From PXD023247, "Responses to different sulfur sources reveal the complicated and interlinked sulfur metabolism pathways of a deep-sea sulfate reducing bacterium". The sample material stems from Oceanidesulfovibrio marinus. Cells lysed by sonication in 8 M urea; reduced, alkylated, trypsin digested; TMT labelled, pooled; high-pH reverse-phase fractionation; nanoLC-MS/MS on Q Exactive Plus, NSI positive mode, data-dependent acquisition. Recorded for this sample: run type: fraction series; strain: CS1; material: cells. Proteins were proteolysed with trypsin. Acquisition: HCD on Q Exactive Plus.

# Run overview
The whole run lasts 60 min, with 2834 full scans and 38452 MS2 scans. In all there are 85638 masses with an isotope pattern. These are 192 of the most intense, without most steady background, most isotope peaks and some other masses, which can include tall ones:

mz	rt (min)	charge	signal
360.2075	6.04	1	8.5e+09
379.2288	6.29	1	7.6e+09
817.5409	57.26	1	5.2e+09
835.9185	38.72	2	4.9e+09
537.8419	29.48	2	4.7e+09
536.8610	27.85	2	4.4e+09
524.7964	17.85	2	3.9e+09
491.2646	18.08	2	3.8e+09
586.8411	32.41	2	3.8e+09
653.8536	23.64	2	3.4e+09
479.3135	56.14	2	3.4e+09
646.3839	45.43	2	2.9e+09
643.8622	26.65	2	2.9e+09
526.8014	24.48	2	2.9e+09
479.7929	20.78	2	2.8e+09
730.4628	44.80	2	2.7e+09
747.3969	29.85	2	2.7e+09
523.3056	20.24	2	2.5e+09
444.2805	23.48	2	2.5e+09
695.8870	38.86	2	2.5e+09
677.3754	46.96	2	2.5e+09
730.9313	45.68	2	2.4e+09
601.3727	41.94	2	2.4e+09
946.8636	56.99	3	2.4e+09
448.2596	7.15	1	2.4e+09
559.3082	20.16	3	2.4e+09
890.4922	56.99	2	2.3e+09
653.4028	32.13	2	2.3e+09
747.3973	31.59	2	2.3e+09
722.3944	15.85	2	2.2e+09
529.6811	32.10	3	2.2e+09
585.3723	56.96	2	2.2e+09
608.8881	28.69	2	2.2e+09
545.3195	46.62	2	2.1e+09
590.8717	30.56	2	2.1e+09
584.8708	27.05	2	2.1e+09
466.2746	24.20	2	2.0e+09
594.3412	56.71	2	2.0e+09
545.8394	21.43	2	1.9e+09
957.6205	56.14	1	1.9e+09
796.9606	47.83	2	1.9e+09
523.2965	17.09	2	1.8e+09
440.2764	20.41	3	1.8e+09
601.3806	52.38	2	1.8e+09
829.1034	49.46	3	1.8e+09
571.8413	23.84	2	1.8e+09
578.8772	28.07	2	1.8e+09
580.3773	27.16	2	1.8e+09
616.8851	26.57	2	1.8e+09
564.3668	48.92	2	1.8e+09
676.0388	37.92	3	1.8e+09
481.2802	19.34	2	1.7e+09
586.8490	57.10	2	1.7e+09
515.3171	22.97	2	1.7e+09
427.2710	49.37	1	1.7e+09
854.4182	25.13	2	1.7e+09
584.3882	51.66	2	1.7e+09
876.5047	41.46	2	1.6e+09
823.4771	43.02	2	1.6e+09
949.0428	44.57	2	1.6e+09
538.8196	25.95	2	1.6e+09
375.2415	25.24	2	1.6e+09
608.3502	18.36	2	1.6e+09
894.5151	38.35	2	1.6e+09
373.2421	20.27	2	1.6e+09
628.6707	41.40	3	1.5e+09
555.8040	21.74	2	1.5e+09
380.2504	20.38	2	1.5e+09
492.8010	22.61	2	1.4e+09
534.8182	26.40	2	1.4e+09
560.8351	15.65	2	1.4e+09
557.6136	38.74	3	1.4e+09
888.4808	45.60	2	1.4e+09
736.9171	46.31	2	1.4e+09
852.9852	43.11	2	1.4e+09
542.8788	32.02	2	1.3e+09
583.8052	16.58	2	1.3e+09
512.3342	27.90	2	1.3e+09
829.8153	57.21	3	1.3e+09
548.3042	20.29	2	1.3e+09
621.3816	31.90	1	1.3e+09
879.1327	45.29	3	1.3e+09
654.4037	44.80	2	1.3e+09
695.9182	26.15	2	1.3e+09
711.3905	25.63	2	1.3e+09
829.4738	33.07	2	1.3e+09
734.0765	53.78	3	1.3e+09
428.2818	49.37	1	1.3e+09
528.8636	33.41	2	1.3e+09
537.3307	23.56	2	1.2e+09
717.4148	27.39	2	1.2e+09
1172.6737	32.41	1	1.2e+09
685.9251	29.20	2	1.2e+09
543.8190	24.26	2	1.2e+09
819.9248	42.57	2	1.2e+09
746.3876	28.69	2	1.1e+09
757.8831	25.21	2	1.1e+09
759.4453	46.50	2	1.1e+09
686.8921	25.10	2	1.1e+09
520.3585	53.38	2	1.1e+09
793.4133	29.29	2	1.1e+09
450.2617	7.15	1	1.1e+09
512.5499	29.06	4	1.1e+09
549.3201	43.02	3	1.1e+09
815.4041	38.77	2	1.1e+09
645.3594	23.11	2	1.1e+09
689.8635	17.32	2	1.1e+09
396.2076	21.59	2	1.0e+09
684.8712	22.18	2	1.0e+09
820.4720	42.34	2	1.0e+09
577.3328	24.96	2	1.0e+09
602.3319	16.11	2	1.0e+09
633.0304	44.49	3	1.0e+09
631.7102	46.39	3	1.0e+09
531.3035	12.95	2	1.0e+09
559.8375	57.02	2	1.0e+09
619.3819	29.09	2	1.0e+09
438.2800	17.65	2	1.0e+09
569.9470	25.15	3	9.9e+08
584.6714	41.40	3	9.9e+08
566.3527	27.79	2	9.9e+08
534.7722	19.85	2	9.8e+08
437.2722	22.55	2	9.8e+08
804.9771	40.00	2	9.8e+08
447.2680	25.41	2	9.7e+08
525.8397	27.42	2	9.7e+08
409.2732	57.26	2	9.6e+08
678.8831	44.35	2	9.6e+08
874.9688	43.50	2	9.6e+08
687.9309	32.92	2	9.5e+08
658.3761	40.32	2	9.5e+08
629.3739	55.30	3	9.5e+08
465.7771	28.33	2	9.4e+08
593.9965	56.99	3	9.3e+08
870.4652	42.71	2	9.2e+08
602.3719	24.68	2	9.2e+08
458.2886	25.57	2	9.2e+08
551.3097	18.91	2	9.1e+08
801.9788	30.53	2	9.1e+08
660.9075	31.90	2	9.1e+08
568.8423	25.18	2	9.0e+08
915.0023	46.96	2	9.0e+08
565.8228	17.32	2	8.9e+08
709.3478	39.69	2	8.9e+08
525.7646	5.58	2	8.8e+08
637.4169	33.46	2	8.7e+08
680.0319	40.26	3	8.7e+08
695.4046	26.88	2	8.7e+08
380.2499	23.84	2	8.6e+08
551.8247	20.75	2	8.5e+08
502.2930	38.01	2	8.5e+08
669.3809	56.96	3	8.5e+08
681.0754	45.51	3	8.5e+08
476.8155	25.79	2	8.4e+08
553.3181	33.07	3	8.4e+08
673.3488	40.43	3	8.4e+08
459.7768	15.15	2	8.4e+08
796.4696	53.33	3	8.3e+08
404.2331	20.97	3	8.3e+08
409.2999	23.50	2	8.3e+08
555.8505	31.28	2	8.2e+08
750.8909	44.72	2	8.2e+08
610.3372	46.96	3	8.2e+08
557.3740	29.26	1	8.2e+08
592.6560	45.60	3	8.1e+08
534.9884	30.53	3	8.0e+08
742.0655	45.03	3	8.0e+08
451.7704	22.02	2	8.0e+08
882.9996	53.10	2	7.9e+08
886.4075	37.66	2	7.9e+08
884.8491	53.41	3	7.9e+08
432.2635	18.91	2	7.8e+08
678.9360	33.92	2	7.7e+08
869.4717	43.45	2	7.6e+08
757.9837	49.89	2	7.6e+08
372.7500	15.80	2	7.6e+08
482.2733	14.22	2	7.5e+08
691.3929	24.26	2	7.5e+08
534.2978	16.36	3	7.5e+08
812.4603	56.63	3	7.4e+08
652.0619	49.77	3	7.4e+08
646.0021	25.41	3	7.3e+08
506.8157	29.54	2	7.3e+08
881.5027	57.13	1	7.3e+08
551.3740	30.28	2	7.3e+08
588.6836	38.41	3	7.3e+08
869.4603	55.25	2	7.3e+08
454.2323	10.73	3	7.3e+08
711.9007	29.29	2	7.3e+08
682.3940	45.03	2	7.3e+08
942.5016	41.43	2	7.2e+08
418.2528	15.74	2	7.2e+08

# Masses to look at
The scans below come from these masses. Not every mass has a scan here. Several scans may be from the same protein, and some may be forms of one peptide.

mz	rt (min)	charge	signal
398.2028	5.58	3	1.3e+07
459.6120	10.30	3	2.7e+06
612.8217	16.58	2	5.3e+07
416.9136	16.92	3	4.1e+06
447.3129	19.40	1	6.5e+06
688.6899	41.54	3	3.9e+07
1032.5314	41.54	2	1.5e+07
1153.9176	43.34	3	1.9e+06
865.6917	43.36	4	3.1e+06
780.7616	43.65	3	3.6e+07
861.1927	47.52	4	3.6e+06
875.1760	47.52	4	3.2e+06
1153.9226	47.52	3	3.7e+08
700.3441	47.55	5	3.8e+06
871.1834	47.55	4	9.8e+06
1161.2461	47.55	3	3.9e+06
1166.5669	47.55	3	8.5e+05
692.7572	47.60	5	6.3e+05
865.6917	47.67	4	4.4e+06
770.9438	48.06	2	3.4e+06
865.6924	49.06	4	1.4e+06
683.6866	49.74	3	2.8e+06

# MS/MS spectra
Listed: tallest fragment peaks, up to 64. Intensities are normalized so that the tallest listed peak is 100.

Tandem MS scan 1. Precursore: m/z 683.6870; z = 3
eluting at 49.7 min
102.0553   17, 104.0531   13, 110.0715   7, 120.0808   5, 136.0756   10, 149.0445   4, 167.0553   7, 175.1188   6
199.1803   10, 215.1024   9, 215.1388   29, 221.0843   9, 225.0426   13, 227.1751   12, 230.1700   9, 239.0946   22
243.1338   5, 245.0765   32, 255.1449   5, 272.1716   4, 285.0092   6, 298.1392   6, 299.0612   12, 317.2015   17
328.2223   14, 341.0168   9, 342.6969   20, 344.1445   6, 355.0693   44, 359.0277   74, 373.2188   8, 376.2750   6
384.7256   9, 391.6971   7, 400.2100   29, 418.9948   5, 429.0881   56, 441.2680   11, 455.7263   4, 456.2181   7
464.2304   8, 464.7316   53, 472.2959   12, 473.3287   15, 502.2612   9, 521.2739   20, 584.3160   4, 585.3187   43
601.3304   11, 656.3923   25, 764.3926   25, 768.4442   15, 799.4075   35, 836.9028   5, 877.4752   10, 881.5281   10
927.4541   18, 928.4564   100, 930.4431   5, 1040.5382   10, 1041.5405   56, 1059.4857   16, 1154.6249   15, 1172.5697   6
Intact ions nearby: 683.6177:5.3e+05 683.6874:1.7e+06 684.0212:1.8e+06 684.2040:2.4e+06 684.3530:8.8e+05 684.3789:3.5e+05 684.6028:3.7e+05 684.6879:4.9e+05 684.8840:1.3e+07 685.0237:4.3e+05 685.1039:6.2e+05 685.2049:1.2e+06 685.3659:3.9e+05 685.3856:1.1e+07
First choice: (+229.16)-Q(+0.98)IPDDMELIYVETPR
Estimated confidence: 98%
Protein: 2Fe-2S iron-sulfur cluster binding domain-containing protein (E8L03_11880, A0ABX6NH41)
Annotated peaks: 102.0553 (imm. E), 104.0531 (imm. M), 136.0756 (imm. Y), 175.1188 (y1), 230.1700 (cleaved tag), 255.1449 (y2-NH3), 272.1716 (y2), 373.2188 (y3), 472.2959 (b2), 502.2612 (y4), 601.3304 (y5), 764.3926 (y6), 799.4075 (b5), 877.4752 (y7), 930.4431 (b6), 1059.4857 (b7), 1172.5697 (b8)

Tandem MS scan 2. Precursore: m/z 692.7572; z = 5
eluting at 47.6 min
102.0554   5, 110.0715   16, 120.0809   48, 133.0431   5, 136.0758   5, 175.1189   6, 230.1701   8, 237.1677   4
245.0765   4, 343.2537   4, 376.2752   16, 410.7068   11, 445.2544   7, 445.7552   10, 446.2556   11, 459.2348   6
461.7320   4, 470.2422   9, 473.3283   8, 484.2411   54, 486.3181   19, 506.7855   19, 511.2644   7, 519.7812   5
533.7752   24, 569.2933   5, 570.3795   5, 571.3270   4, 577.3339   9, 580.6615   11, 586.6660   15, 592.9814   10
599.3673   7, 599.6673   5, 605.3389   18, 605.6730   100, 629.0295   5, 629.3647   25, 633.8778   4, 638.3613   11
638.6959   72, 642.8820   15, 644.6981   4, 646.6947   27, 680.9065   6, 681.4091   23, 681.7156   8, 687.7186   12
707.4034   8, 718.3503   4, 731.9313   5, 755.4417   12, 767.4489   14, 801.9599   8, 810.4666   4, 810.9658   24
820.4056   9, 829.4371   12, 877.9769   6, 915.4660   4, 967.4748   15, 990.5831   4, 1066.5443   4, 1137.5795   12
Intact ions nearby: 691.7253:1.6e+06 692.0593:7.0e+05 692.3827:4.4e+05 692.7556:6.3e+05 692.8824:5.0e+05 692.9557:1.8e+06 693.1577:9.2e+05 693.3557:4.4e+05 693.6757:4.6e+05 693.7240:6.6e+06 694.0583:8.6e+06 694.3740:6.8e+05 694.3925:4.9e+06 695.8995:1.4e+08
First choice: (+229.16)-AVVK(+229.16)DPESELDC(+57.02)VDEAIDTC(+57.02)PAEAIVR
Estimated confidence: 90%
Protein: Ferredoxin (DQK91_01025, A0A6P1ZMH9)
Annotated peaks: 102.0554 (imm. E), 133.0431 (imm. C(cam)), 175.1189 (y1), 230.1701 (cleaved tag), 486.3181 (b5++), 599.3673 (b7++), 633.8778 (b8-H2O++), 642.8820 (b8++), 707.4034 (b9++), 755.4417 (y7), 915.4660 (y8)

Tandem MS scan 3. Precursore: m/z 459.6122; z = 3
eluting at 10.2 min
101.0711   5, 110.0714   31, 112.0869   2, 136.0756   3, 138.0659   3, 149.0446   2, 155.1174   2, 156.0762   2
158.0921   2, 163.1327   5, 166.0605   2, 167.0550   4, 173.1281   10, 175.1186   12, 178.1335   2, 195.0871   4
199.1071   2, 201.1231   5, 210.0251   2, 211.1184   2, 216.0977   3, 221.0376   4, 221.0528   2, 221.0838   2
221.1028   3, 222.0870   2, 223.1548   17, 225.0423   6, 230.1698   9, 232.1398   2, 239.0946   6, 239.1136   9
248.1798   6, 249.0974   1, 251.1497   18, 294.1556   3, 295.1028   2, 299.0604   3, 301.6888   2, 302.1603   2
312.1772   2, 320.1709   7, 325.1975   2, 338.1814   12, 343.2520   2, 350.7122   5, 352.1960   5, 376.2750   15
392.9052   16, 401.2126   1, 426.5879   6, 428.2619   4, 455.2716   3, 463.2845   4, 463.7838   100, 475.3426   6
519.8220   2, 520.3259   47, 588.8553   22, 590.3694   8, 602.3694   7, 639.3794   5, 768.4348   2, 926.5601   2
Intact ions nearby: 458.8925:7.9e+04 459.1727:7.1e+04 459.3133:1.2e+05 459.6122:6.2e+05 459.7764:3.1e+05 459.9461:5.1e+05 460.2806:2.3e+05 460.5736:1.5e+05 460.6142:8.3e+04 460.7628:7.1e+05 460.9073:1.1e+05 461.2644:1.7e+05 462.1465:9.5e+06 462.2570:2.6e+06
First choice: VTHLPARPEK(+229.16)
Estimated confidence: 99%
Protein: 2Fe-2S iron-sulfur cluster binding domain-containing protein (E8L03_11880, A0ABX6NH41)
Annotated peaks: 110.0714 (imm. H), 112.0869 (imm. R-NH3), 173.1281 (a2), 201.1231 (b2), 211.1184 (internal-TH-CO), 221.1028 (internal-TH-H2O), 223.1548 (internal-HL-CO), 230.1698 (cleaved tag), 239.1136 (internal-TH), 251.1497 (internal-HL), 301.6888 (y3++), 320.1709 (b3-H2O), 325.1975 (internal-PAR), 338.1814 (b3), 352.1960 (internal-THL), 376.2750 (y1), 392.9052 (y8+++), 426.5879 (y9+++), 455.2716 (y6-NH3++), 463.7838 (y6++), 520.3259 (y7++), 588.8553 (y8++), 602.3694 (y3), 639.3794 (y9++), 926.5601 (y6)

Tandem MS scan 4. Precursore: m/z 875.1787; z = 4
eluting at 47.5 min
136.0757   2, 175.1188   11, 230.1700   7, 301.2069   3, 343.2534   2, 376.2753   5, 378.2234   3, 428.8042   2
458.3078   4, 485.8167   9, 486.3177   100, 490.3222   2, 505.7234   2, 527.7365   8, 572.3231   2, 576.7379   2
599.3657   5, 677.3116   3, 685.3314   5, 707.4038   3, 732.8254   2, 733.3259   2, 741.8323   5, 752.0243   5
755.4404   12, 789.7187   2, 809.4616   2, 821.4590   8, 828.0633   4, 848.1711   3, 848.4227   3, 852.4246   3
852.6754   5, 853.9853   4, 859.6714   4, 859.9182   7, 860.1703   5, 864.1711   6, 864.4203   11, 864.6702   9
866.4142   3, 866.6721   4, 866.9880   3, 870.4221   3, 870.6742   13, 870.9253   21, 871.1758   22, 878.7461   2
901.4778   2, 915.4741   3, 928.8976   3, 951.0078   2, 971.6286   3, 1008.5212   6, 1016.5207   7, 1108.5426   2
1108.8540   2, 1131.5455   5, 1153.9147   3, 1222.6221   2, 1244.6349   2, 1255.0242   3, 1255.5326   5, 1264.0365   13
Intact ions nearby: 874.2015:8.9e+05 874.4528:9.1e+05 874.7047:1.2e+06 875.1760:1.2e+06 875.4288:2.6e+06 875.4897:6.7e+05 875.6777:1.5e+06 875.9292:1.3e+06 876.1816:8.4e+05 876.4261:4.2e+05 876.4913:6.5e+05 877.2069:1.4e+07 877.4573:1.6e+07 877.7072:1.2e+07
Against scan 2, this peptide measures about 37.94 Da heavier. Shared peaks include scan 2's b5++, b7++, b9++, y1, y7 and y8.
First choice: (+229.16)-AVVK(+229.16)DPESELDC(+57.02)VDEAIDTC(+57.02)PAEAIVR + a calcium ion in place of two protons (+37.947 Da) (site open)
Estimated confidence: 90%
Protein: Ferredoxin (DQK91_01025, A0A6P1ZMH9)
Annotated peaks: 175.1188 (y1), 230.1700 (cleaved tag), 301.2069 (b1), 378.2234 (y7++), 428.8042 (b4++), 458.3078 (y4), 486.3177 (b5++), 599.3657 (b7++), 707.4038 (b9++), 732.8254 (y13-H2O++), 733.3259 (y13-NH3++), 741.8323 (y13++), 755.4404 (y7), 821.4590 (b11++), 870.6742 (p-H2O++++), 870.9253 (p-NH3++++), 871.1758 (p-NH3++++ M+1), 901.4778 (b12++), 915.4741 (y8), 928.8976 (y16++), 951.0078 (b13++), 971.6286 (b5), 1008.5212 (b14++), 1016.5207 (y9), 1131.5455 (y10), 1244.6349 (y11), 1255.0242 (y22-H2O++), 1255.5326 (y22-NH3++), 1264.0365 (y22++)

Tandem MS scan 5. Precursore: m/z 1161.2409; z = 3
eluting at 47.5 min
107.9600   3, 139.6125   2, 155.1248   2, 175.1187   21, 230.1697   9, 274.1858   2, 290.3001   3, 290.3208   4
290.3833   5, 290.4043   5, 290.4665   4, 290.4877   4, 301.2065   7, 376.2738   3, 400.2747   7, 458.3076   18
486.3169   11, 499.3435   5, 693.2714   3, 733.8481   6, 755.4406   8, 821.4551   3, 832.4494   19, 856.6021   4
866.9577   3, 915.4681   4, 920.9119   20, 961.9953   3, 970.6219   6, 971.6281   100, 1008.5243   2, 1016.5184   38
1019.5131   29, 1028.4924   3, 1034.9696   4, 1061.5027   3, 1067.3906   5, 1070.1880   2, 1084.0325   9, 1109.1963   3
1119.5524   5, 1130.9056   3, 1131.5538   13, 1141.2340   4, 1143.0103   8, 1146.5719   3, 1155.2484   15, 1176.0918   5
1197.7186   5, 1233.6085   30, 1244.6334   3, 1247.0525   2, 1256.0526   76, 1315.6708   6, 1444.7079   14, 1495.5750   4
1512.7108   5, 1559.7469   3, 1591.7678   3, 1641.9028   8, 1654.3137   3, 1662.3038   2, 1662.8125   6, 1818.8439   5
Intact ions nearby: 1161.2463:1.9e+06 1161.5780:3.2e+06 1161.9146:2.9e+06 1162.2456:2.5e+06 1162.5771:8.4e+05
Against scan 2, this peptide measures about 21.95 Da heavier. The peaks in common include that scan's b5++, y1, y7 and y8.
First choice: (+229.16)-AVVK(+229.16)DPESELDC(+57.02)VDEAIDTC(+57.02)PAEAIVR with a sodium ion in place of a proton (+21.982 Da) (unlocalised)
Estimated confidence: 90%
Protein: Ferredoxin (DQK91_01025, A0A6P1ZMH9)
Annotated peaks: 175.1187 (y1), 230.1697 (cleaved tag), 274.1858 (y2), 301.2065 (b1), 400.2747 (b2), 458.3076 (y4), 486.3169 (b5++), 499.3435 (b3), 693.2714 (internal-PESELD(+21.98)), 755.4406 (y7), 832.4494 (b11++), 856.6021 (b4), 915.4681 (y8), 961.9953 (b13++), 971.6281 (b5), 1016.5184 (y9), 1019.5131 (b14++), 1034.9696 (y18++), 1084.0325 (b15++), 1119.5524 (b16++), 1131.5538 (y10), 1143.0103 (y20++), 1155.2484 (p-H2O+++), 1176.0918 (b17++), 1197.7186 (b7), 1233.6085 (b18++), 1244.6334 (y11), 1247.0525 (y22-H2O++), 1256.0526 (y22++), 1315.6708 (y12), 1444.7079 (y13), 1512.7108 (b23++), 1559.7469 (y14), 1654.3137 (b26++), 1818.8439 (y16)

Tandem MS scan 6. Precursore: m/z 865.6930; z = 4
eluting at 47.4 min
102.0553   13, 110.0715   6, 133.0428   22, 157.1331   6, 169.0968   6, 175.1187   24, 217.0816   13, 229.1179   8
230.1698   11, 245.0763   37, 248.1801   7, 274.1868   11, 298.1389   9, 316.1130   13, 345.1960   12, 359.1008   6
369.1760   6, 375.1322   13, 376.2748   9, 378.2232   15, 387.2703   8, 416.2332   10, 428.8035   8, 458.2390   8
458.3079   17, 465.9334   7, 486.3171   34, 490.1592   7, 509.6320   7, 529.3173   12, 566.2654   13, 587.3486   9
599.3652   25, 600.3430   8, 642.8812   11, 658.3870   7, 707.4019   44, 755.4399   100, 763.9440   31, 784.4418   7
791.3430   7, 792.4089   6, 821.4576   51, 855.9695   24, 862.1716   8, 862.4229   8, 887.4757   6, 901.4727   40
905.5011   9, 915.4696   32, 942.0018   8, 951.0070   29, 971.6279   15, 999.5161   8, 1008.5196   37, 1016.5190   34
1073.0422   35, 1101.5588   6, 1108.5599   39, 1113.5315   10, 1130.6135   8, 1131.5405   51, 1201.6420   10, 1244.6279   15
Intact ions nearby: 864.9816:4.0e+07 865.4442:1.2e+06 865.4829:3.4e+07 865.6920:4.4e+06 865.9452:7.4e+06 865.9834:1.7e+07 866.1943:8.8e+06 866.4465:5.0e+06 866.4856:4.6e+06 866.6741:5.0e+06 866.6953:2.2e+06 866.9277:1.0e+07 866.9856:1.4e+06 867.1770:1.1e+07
Same neutral mass as scan 2, at another charge and at about the same time. The peaks in common include that scan's b5++, b7++, b8++, b9++, y1, y7 and y8.
First choice: (+229.16)-AVVK(+229.16)DPESELDC(+57.02)VDEAIDTC(+57.02)PAEAIVR
Estimated confidence: 99%
Protein: Ferredoxin (DQK91_01025, A0A6P1ZMH9)
Annotated peaks: 102.0553 (imm. E), 133.0428 (imm. C(cam)), 169.0968 (internal-PA), 175.1187 (y1), 217.0816 (internal-ES), 229.1179 (internal-LD), 230.1698 (cleaved tag), 245.0763 (internal-DE), 274.1868 (y2), 298.1389 (internal-PAE), 316.1130 (internal-DEA), 369.1760 (internal-PAEA), 375.1322 (internal-DC(+57.02)V), 378.2232 (y7++), 387.2703 (y3), 428.8035 (b4++), 458.2390 (y8++), 458.3079 (y4), 486.3171 (b5++), 490.1592 (internal-DC(+57.02)VD), 587.3486 (y5), 599.3652 (b7++), 642.8812 (b8++), 658.3870 (y6), 707.4019 (b9++), 755.4399 (y7), 763.9440 (b10++), 821.4576 (b11++), 901.4727 (b12++), 915.4696 (y8), 942.0018 (b13-H2O++), 951.0070 (b13++), 971.6279 (b5), 999.5161 (b14-H2O++), 1008.5196 (b14++), 1016.5190 (y9), 1073.0422 (b15++), 1108.5599 (b16++), 1113.5315 (y10-H2O), 1131.5405 (y10), 1244.6279 (y11)

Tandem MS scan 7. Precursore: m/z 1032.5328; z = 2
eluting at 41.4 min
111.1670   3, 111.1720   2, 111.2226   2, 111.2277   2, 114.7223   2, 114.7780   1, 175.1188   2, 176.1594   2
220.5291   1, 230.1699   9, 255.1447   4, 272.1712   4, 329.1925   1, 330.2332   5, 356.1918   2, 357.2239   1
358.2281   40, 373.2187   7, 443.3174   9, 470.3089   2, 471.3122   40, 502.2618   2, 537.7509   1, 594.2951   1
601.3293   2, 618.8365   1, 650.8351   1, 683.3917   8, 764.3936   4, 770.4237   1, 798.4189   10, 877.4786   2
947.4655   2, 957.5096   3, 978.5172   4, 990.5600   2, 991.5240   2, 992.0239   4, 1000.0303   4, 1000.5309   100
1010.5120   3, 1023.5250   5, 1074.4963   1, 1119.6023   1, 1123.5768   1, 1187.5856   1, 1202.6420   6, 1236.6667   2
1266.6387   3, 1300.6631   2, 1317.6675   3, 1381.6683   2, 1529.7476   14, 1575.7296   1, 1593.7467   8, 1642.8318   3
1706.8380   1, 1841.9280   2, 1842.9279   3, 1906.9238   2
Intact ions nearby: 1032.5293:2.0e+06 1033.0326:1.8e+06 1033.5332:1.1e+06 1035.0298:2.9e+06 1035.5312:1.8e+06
Relative to scan 1, this peptide measures about 15.01 Da heavier. The peaks in common include that scan's y1, y2, y3, y4, y5, y6 and y7. Shifted by that mass: scan 1's b7 to 1074.4963, b8 to 1187.5856.
First choice: (+229.16)-QIPDDM(+15.99)ELIYVETPR
Estimated confidence: 99%
Protein: 2Fe-2S iron-sulfur cluster binding domain-containing protein (E8L03_11880, A0ABX6NH41)
Annotated peaks: 175.1188 (y1), 230.1699 (cleaved tag), 255.1447 (y2-NH3), 272.1712 (y2), 330.2332 (a1), 356.1918 (y3-NH3), 358.2281 (b1), 373.2187 (y3), 443.3174 (a2), 471.3122 (b2), 502.2618 (y4), 601.3293 (y5), 683.3917 (b4), 764.3936 (y6), 770.4237 (a5), 798.4189 (b5), 877.4786 (y7), 990.5600 (y8), 1000.5309 (p-CH4SO++), 1023.5250 (p-H2O++), 1074.4963 (b7), 1119.6023 (y9), 1123.5768 (b8-CH4SO), 1187.5856 (b8), 1202.6420 (y10-CH4SO), 1236.6667 (b9-CH4SO), 1266.6387 (y10), 1300.6631 (b9), 1317.6675 (y11-CH4SO), 1381.6683 (y11), 1529.7476 (y13-CH4SO), 1575.7296 (y13-H2O), 1593.7467 (y13), 1642.8318 (y14-CH4SO), 1706.8380 (y14)

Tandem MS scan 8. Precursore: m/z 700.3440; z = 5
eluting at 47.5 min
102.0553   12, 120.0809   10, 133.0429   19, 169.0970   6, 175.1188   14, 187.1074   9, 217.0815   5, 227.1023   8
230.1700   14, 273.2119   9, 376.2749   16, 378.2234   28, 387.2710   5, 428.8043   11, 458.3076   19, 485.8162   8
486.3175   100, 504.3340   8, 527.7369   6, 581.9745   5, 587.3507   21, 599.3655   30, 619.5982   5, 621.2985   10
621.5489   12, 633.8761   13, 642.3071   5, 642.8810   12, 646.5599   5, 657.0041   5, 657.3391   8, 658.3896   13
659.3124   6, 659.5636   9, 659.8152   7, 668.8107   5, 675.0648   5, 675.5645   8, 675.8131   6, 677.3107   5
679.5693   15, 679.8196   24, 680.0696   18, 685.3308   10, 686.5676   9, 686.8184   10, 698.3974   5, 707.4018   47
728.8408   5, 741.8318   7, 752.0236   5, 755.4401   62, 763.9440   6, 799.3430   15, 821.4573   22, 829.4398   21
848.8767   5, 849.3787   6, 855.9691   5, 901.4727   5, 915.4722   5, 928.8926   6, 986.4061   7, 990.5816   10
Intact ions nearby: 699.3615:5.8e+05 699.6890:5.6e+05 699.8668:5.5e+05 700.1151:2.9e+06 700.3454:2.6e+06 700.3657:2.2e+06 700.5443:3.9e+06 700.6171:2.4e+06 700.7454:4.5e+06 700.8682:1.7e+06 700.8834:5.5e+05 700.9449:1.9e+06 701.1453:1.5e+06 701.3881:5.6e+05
The same neutral mass as scan 4, at another charge and at about the same time. A modification may sit on another residue here, which would move the fragments between the two sites. Recurring here: scan 4's b12++, y1, y4, y7, y7++, y8, y13++ and y16++.
First choice: (+229.16)-AVVK(+229.16)DPESELDC(+57.02)VDEAIDTC(+57.02)PAEAIVR with a calcium ion in place of two protons (+37.947 Da); the site is not settled
Estimated confidence: 90%
Protein: Ferredoxin (DQK91_01025, A0A6P1ZMH9)
Annotated peaks: 102.0553 (imm. E), 133.0429 (imm. C(cam)), 169.0970 (internal-PA), 175.1188 (y1), 217.0815 (internal-ES), 227.1023 (internal-PE), 230.1700 (cleaved tag), 273.2119 (a1), 378.2234 (y7++), 387.2710 (y3), 428.8043 (b4++), 458.3076 (y4), 486.3175 (b5++), 587.3507 (y5), 599.3655 (b7++), 633.8761 (b8-H2O++), 642.8810 (b8++), 658.3896 (y6), 677.3107 (y12++), 698.3974 (b9-H2O++), 707.4018 (b9++), 741.8318 (y13++), 755.4401 (y7), 763.9440 (b10++), 799.3430 (y14++), 821.4573 (b11++), 848.8767 (y15++), 849.3787 (y15++ M+1), 901.4727 (b12++), 915.4722 (y8), 928.8926 (y16++), 986.4061 (y17++)

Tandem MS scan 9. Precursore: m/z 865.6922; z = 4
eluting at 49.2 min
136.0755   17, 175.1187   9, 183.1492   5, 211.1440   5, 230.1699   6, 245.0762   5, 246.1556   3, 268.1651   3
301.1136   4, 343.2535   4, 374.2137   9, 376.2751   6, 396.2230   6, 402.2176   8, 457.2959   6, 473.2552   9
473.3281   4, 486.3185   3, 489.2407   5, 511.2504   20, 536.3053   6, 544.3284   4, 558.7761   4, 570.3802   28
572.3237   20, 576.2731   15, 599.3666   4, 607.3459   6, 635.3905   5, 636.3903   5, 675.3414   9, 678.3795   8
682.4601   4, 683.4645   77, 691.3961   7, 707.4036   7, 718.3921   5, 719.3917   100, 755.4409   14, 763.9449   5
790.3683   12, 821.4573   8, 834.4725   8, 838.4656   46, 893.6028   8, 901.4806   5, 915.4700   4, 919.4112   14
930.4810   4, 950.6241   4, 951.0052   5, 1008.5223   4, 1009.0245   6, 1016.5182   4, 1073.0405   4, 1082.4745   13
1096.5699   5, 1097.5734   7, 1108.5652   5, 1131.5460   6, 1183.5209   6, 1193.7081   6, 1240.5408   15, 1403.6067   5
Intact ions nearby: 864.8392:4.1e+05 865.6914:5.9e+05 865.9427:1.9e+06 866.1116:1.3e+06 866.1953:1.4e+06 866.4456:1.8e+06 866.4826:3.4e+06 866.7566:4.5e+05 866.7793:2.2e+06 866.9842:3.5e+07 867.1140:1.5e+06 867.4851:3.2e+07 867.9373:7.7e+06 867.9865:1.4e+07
The same precursor as scan 6, but 2 min later. Recurring here: that scan's b14++, b15++, b16++, y1, y7, y8, y9 and y10.
First choice: (+229.16)-AVVK(+229.16)DPESELDC(+57.02)VDEAIDTC(+57.02)PAEAIVR
Estimated confidence: 90%
Protein: Ferredoxin (DQK91_01025, A0A6P1ZMH9)
Annotated peaks: 175.1187 (y1), 230.1699 (cleaved tag), 486.3185 (b5++), 599.3666 (b7++), 707.4036 (b9++), 755.4409 (y7), 763.9449 (b10++), 821.4573 (b11++), 901.4806 (b12++), 915.4700 (y8), 951.0052 (b13++), 1008.5223 (b14++), 1009.0245 (b14++ M+1), 1016.5182 (y9), 1073.0405 (b15++), 1108.5652 (b16++), 1131.5460 (y10)

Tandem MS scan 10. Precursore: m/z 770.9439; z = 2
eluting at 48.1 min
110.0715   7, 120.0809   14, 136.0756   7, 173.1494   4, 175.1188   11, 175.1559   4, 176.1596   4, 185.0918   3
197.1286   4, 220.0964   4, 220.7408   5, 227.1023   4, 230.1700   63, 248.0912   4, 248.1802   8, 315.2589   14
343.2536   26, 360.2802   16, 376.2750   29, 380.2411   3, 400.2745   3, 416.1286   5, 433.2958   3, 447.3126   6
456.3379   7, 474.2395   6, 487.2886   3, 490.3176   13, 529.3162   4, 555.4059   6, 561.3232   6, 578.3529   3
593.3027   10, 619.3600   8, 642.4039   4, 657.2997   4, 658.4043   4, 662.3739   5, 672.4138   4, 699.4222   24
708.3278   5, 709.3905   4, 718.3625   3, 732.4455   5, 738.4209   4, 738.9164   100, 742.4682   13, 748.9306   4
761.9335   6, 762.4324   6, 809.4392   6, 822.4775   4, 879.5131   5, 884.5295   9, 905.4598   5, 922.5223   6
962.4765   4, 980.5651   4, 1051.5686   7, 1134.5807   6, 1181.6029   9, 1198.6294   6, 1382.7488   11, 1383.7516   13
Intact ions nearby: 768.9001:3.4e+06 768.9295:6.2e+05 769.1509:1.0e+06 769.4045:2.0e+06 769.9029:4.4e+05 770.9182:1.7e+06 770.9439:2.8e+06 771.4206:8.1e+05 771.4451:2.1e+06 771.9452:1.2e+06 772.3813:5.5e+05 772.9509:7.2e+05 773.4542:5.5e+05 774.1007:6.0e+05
First choice: unidentified

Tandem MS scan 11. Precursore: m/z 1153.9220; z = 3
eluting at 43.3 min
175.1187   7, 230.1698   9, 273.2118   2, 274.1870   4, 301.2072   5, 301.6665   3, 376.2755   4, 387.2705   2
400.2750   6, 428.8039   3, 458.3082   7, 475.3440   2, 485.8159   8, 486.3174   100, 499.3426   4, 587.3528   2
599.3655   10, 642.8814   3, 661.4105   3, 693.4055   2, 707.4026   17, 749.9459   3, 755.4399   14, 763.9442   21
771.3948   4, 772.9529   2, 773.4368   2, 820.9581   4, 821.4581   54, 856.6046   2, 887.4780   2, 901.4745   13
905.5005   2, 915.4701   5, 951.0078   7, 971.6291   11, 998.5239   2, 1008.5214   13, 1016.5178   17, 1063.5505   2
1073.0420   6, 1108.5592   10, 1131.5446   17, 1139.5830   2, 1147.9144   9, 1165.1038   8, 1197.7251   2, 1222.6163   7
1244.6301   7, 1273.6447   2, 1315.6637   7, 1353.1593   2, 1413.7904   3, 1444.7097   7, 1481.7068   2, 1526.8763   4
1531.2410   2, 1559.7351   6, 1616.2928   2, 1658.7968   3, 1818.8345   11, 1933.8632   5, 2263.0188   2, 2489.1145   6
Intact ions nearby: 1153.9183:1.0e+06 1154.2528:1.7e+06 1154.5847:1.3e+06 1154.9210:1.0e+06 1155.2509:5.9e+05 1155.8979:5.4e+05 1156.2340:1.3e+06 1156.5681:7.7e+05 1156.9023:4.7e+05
Same neutral mass as scan 6, in a different charge state, but 4 min earlier. The peaks in common include scan 6's y3, y4, y5, y7, y8, y9, y10 and y11.
First choice: (+229.16)-AVVK(+229.16)DPESELDC(+57.02)VDEAIDTC(+57.02)PAEAIVR
Estimated confidence: 99%
Protein: Ferredoxin (DQK91_01025, A0A6P1ZMH9)
Annotated peaks: 175.1187 (y1), 230.1698 (cleaved tag), 273.2118 (a1), 274.1870 (y2), 301.2072 (b1), 387.2705 (y3), 400.2750 (b2), 428.8039 (b4++), 458.3082 (y4), 486.3174 (b5++), 499.3426 (b3), 587.3528 (y5), 599.3655 (b7++), 642.8814 (b8++), 707.4026 (b9++), 755.4399 (y7), 763.9442 (b10++), 821.4581 (b11++), 856.6046 (b4), 901.4745 (b12++), 915.4701 (y8), 951.0078 (b13++), 971.6291 (b5), 1008.5214 (b14++), 1016.5178 (y9), 1073.0420 (b15++), 1108.5592 (b16++), 1131.5446 (y10), 1147.9144 (p-H2O+++), 1165.1038 (b17++), 1197.7251 (b7), 1222.6163 (b18++), 1244.6301 (y11), 1315.6637 (y12), 1353.1593 (b20++), 1413.7904 (b9), 1444.7097 (y13), 1526.8763 (b10), 1559.7351 (y14), 1658.7968 (y15), 1818.8345 (y16), 1933.8632 (y17), 2263.0188 (y20), 2489.1145 (y22)

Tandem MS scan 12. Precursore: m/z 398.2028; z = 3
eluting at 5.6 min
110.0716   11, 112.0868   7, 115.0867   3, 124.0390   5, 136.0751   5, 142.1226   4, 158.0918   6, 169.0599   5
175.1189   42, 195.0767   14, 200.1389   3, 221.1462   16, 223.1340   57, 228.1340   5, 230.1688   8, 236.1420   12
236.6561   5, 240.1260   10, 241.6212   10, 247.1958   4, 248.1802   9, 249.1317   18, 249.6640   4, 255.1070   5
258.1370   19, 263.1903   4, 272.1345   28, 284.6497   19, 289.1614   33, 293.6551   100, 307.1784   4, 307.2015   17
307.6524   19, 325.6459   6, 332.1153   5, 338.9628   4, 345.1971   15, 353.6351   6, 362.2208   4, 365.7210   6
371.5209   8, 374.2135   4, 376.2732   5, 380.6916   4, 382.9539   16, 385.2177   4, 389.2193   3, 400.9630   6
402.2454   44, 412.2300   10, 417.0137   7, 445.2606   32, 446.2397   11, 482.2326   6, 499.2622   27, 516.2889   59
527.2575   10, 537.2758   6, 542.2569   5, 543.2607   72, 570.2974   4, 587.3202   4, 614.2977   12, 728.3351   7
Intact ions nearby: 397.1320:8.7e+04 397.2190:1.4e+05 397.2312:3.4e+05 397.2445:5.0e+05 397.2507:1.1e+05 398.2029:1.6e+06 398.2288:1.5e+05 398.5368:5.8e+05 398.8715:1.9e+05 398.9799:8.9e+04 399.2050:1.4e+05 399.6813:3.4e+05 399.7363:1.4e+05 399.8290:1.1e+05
First choice: unassigned

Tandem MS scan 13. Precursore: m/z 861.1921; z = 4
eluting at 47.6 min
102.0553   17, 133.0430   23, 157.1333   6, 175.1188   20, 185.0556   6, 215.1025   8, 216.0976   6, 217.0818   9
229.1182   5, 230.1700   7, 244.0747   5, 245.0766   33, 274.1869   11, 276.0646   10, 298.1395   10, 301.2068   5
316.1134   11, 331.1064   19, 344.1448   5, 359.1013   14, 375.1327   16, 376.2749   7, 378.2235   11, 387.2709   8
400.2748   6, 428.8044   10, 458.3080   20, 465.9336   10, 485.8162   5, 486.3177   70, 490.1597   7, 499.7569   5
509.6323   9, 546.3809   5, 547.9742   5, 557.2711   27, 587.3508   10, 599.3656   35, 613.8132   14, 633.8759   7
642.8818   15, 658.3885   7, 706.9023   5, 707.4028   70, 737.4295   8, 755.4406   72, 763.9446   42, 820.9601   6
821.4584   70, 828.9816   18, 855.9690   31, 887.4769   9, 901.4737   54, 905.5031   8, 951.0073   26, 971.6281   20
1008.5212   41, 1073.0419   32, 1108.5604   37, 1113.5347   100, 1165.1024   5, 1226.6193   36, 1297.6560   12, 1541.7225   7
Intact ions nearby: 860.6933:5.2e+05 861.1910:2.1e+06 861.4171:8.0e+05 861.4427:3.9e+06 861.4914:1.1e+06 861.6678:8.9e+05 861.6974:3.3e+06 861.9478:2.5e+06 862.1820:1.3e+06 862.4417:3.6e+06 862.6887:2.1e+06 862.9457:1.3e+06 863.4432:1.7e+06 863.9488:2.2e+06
Relative to scan 9, this peptide measures about 18.00 Da lighter. Recurring here: that scan's b11++, b12++, b13++, b14++, b15++, b16++, y1 and y7. Moved by the same mass: scan 9's y10 to 1113.5347.
First choice: (+229.16)-AVVK(+229.16)DPESELDC(+57.02)VDEAIDT(-18.01)C(+57.02)PAEAIVR
Estimated confidence: 70%
Other candidates: (+229.16)-AVVK(+229.16)DPESELDC(+57.02)VDEAID(-18.01)TC(+57.02)PAEAIVR 20%
Protein: Ferredoxin (DQK91_01025, A0A6P1ZMH9)
Annotated peaks (best match): 102.0553 (imm. E), 133.0430 (imm. C(cam)), 175.1188 (y1), 215.1025 (internal-VD), 217.0818 (internal-ES), 229.1182 (internal-LD), 230.1700 (cleaved tag), 244.0747 (internal-T(-18.01)C(+57.02)), 245.0766 (internal-DE), 274.1869 (y2), 276.0646 (internal-DC(+57.02)), 298.1395 (internal-PAE), 301.2068 (b1), 316.1134 (internal-DEA), 344.1448 (internal-VDE), 359.1013 (internal-DT(-18.01)C(+57.02)), 375.1327 (internal-DC(+57.02)V), 378.2235 (y7++), 387.2709 (y3), 400.2748 (b2), 428.8044 (b4++), 458.3080 (y4), 486.3177 (b5++), 490.1597 (internal-DC(+57.02)VD), 499.7569 (y9++), 557.2711 (y10++), 587.3508 (y5), 599.3656 (b7++), 613.8132 (y11++), 633.8759 (b8-H2O++), 642.8818 (b8++), 658.3885 (y6), 707.4028 (b9++), 737.4295 (y7-H2O), 755.4406 (y7), 763.9446 (b10++), 821.4584 (b11++), 901.4737 (b12++), 951.0073 (b13++), 971.6281 (b5), 1008.5212 (b14++), 1073.0419 (b15++), 1108.5604 (b16++), 1113.5347 (y10), 1165.1024 (b17++), 1226.6193 (y11), 1297.6560 (y12), 1541.7225 (y14)

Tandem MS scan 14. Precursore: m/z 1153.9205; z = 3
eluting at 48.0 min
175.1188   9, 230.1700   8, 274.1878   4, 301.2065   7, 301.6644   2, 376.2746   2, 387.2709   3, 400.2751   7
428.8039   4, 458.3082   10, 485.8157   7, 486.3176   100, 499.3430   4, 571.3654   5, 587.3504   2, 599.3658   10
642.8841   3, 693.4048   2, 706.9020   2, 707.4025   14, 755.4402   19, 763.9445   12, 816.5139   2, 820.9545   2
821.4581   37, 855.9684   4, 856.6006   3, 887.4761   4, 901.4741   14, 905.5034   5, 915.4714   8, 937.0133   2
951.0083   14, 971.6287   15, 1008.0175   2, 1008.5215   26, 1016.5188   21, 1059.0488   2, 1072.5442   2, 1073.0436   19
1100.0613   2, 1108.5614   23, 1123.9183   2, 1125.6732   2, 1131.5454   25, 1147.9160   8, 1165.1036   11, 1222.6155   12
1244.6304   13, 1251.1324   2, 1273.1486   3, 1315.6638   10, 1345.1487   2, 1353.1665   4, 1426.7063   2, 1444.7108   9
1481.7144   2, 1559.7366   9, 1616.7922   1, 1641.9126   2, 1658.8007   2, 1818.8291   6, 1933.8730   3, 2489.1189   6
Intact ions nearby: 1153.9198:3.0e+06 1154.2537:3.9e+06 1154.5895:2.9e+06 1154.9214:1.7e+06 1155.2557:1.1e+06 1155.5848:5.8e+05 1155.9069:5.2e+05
The same neutral mass as scan 9, at another charge. The peaks in common include that scan's b14++, b15++, b16++, y1, y7, y8, y9 and y10.
First choice: (+229.16)-AVVK(+229.16)DPESELDC(+57.02)VDEAIDTC(+57.02)PAEAIVR
Estimated confidence: 99%
Protein: Ferredoxin (DQK91_01025, A0A6P1ZMH9)
Annotated peaks: 175.1188 (y1), 230.1700 (cleaved tag), 274.1878 (y2), 301.2065 (b1), 387.2709 (y3), 400.2751 (b2), 428.8039 (b4++), 458.3082 (y4), 486.3176 (b5++), 499.3430 (b3), 587.3504 (y5), 599.3658 (b7++), 642.8841 (b8++), 707.4025 (b9++), 755.4402 (y7), 763.9445 (b10++), 821.4581 (b11++), 856.6006 (b4), 901.4741 (b12++), 915.4714 (y8), 951.0083 (b13++), 971.6287 (b5), 1008.5215 (b14++), 1016.5188 (y9), 1073.0436 (b15++), 1108.5614 (b16++), 1131.5454 (y10), 1147.9160 (p-H2O+++), 1165.1036 (b17++), 1222.6155 (b18++), 1244.6304 (y11), 1273.1486 (b19++), 1315.6638 (y12), 1353.1665 (b20++), 1426.7063 (y13-H2O), 1444.7108 (y13), 1559.7366 (y14), 1641.9126 (b11), 1658.8007 (y15), 1818.8291 (y16), 1933.8730 (y17), 2489.1189 (y22)

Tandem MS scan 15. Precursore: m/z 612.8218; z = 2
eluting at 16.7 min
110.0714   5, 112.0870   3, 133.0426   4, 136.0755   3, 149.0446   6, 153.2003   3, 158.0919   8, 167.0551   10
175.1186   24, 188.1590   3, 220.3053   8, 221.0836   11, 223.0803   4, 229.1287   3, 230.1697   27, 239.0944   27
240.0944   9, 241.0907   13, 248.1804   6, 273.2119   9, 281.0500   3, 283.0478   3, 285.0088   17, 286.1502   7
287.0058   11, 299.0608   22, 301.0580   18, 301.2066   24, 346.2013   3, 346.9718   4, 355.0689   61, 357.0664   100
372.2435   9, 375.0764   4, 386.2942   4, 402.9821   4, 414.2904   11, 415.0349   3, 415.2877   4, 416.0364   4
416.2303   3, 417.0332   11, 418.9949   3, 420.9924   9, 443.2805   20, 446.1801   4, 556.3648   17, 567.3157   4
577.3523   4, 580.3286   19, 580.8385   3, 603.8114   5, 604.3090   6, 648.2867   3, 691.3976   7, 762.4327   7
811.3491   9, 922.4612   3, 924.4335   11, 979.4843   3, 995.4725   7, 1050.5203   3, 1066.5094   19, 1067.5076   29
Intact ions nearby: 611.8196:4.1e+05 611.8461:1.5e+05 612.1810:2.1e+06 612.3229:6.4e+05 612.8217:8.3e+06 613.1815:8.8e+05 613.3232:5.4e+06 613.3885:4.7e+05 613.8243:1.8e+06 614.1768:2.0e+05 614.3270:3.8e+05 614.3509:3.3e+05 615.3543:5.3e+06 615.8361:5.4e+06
First choice: (+229.16)-AIYNAC(+57.02)GAR
Estimated confidence: 99%
Protein: 2Fe-2S iron-sulfur cluster binding domain-containing protein (E8L03_11880, A0ABX6NH41)
Annotated peaks: 112.0870 (imm. R-NH3), 133.0426 (imm. C(cam)), 136.0755 (imm. Y), 158.0919 (y1-NH3), 175.1186 (y1), 229.1287 (y2-NH3), 230.1697 (cleaved tag), 273.2119 (a1), 286.1502 (y3-NH3), 301.2066 (b1), 386.2942 (a2), 414.2904 (b2), 446.1801 (y4-NH3), 577.3523 (b3), 603.8114 (p-H2O++), 604.3090 (p-NH3++), 648.2867 (y6), 691.3976 (b4), 762.4327 (b5), 811.3491 (y7), 922.4612 (b6), 924.4335 (y8), 979.4843 (b7), 1050.5203 (b8)

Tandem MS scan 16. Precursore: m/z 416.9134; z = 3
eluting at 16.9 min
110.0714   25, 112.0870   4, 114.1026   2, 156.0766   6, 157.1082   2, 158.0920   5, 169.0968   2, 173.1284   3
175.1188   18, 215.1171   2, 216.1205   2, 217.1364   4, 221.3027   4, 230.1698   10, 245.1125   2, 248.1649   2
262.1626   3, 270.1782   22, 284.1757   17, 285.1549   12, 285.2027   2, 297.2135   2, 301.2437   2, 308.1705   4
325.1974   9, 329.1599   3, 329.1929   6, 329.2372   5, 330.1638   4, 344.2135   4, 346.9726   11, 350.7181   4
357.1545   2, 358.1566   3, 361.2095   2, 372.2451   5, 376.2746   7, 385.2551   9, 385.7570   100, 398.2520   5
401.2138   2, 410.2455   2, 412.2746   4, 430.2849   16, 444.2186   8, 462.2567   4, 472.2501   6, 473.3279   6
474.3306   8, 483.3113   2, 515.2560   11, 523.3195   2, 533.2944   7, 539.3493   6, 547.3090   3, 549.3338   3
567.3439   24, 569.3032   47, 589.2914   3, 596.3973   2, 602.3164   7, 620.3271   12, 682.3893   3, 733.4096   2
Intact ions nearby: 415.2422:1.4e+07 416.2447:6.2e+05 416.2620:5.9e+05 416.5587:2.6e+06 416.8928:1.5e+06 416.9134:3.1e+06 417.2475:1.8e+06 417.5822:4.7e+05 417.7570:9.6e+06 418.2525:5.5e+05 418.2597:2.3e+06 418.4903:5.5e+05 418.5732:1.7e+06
First choice: (+229.16)-VTHLPARPE
Estimated confidence: 99%
Protein: 2Fe-2S iron-sulfur cluster binding domain-containing protein (E8L03_11880, A0ABX6NH41)
Annotated peaks: 110.0714 (imm. H), 112.0870 (imm. R-NH3), 230.1698 (cleaved tag), 245.1125 (y2), 284.1757 (b3++), 285.1549 (y5++), 301.2437 (a1), 325.1974 (internal-PAR), 329.2372 (b1), 401.2138 (y3), 412.2746 (b2-H2O), 430.2849 (b2), 472.2501 (y4), 539.3493 (a3), 549.3338 (b3-H2O), 567.3439 (b3), 569.3032 (y5), 682.3893 (y6)

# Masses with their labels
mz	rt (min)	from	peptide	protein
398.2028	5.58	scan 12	unlabelled	-
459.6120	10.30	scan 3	VTHLPARPEK(+229.16)	2Fe-2S iron-sulfur cluster binding domain-containing protein (A0ABX6NH41)
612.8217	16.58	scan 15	(+229.16)-AIYNAC(+57.02)GAR	2Fe-2S iron-sulfur cluster binding domain-containing protein (A0ABX6NH41)
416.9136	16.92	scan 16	(+229.16)-VTHLPARPE	2Fe-2S iron-sulfur cluster binding domain-containing protein (A0ABX6NH41)
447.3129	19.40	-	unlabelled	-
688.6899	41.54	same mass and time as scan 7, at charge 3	(+229.16)-QIPDDM(+15.99)ELIYVETPR	2Fe-2S iron-sulfur cluster binding domain-containing protein (A0ABX6NH41)
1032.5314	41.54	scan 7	(+229.16)-QIPDDM(+15.99)ELIYVETPR	2Fe-2S iron-sulfur cluster binding domain-containing protein (A0ABX6NH41)
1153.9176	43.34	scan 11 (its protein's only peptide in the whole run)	(+229.16)-AVVK(+229.16)DPESELDC(+57.02)VDEAIDTC(+57.02)PAEAIVR	Ferredoxin (A0A6P1ZMH9) (rests on one peptide)
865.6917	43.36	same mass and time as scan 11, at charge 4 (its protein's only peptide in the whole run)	(+229.16)-AVVK(+229.16)DPESELDC(+57.02)VDEAIDTC(+57.02)PAEAIVR	Ferredoxin (A0A6P1ZMH9) (rests on one peptide)
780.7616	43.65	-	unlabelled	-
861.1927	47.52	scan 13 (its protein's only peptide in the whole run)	(+229.16)-AVVK(+229.16)DPESELDC(+57.02)VDEAIDT(-18.01)C(+57.02)PAEAIVR (site uncertain)	Ferredoxin (A0A6P1ZMH9) (rests on one peptide)
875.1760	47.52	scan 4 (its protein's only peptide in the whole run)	(+229.16)-AVVK(+229.16)DPESELDC(+57.02)VDEAIDTC(+57.02)PAEAIVR and a calcium ion in place of two protons (+37.947 Da), position not fixed by the fragments	Ferredoxin (A0A6P1ZMH9) (rests on one peptide)
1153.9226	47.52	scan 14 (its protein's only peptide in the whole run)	(+229.16)-AVVK(+229.16)DPESELDC(+57.02)VDEAIDTC(+57.02)PAEAIVR	Ferredoxin (A0A6P1ZMH9) (rests on one peptide)
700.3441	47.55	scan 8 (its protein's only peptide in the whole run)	(+229.16)-AVVK(+229.16)DPESELDC(+57.02)VDEAIDTC(+57.02)PAEAIVR and a calcium ion in place of two protons (+37.947 Da), position not fixed by the fragments	Ferredoxin (A0A6P1ZMH9) (rests on one peptide)
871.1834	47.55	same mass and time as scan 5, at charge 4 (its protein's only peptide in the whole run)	(+229.16)-AVVK(+229.16)DPESELDC(+57.02)VDEAIDTC(+57.02)PAEAIVR, carrying a sodium ion in place of a proton (+21.982 Da) at an undetermined site	Ferredoxin (A0A6P1ZMH9) (rests on one peptide)
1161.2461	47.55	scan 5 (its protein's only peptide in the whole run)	(+229.16)-AVVK(+229.16)DPESELDC(+57.02)VDEAIDTC(+57.02)PAEAIVR with a sodium ion in place of a proton (+21.982 Da); the site is not settled	Ferredoxin (A0A6P1ZMH9) (rests on one peptide)
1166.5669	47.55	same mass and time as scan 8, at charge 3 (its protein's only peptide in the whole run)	(+229.16)-AVVK(+229.16)DPESELDC(+57.02)VDEAIDTC(+57.02)PAEAIVR with a calcium ion in place of two protons (+37.947 Da); the site is not settled	Ferredoxin (A0A6P1ZMH9) (rests on one peptide)
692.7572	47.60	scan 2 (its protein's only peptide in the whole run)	(+229.16)-AVVK(+229.16)DPESELDC(+57.02)VDEAIDTC(+57.02)PAEAIVR	Ferredoxin (A0A6P1ZMH9) (rests on one peptide)
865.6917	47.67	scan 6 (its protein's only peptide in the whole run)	(+229.16)-AVVK(+229.16)DPESELDC(+57.02)VDEAIDTC(+57.02)PAEAIVR	Ferredoxin (A0A6P1ZMH9) (rests on one peptide)
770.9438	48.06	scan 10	unlabelled	-
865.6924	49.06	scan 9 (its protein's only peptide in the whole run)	(+229.16)-AVVK(+229.16)DPESELDC(+57.02)VDEAIDTC(+57.02)PAEAIVR	Ferredoxin (A0A6P1ZMH9) (rests on one peptide)
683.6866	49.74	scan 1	(+229.16)-Q(+0.98)IPDDMELIYVETPR	2Fe-2S iron-sulfur cluster binding domain-containing protein (A0ABX6NH41)

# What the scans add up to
- Scans 1, 3, 7, 15 and 16: 4 peptides of 2Fe-2S iron-sulfur cluster binding domain-containing protein (E8L03_11880, A0ABX6NH41). These scans cover residues 843-857 and 882-900 of its 907 residues.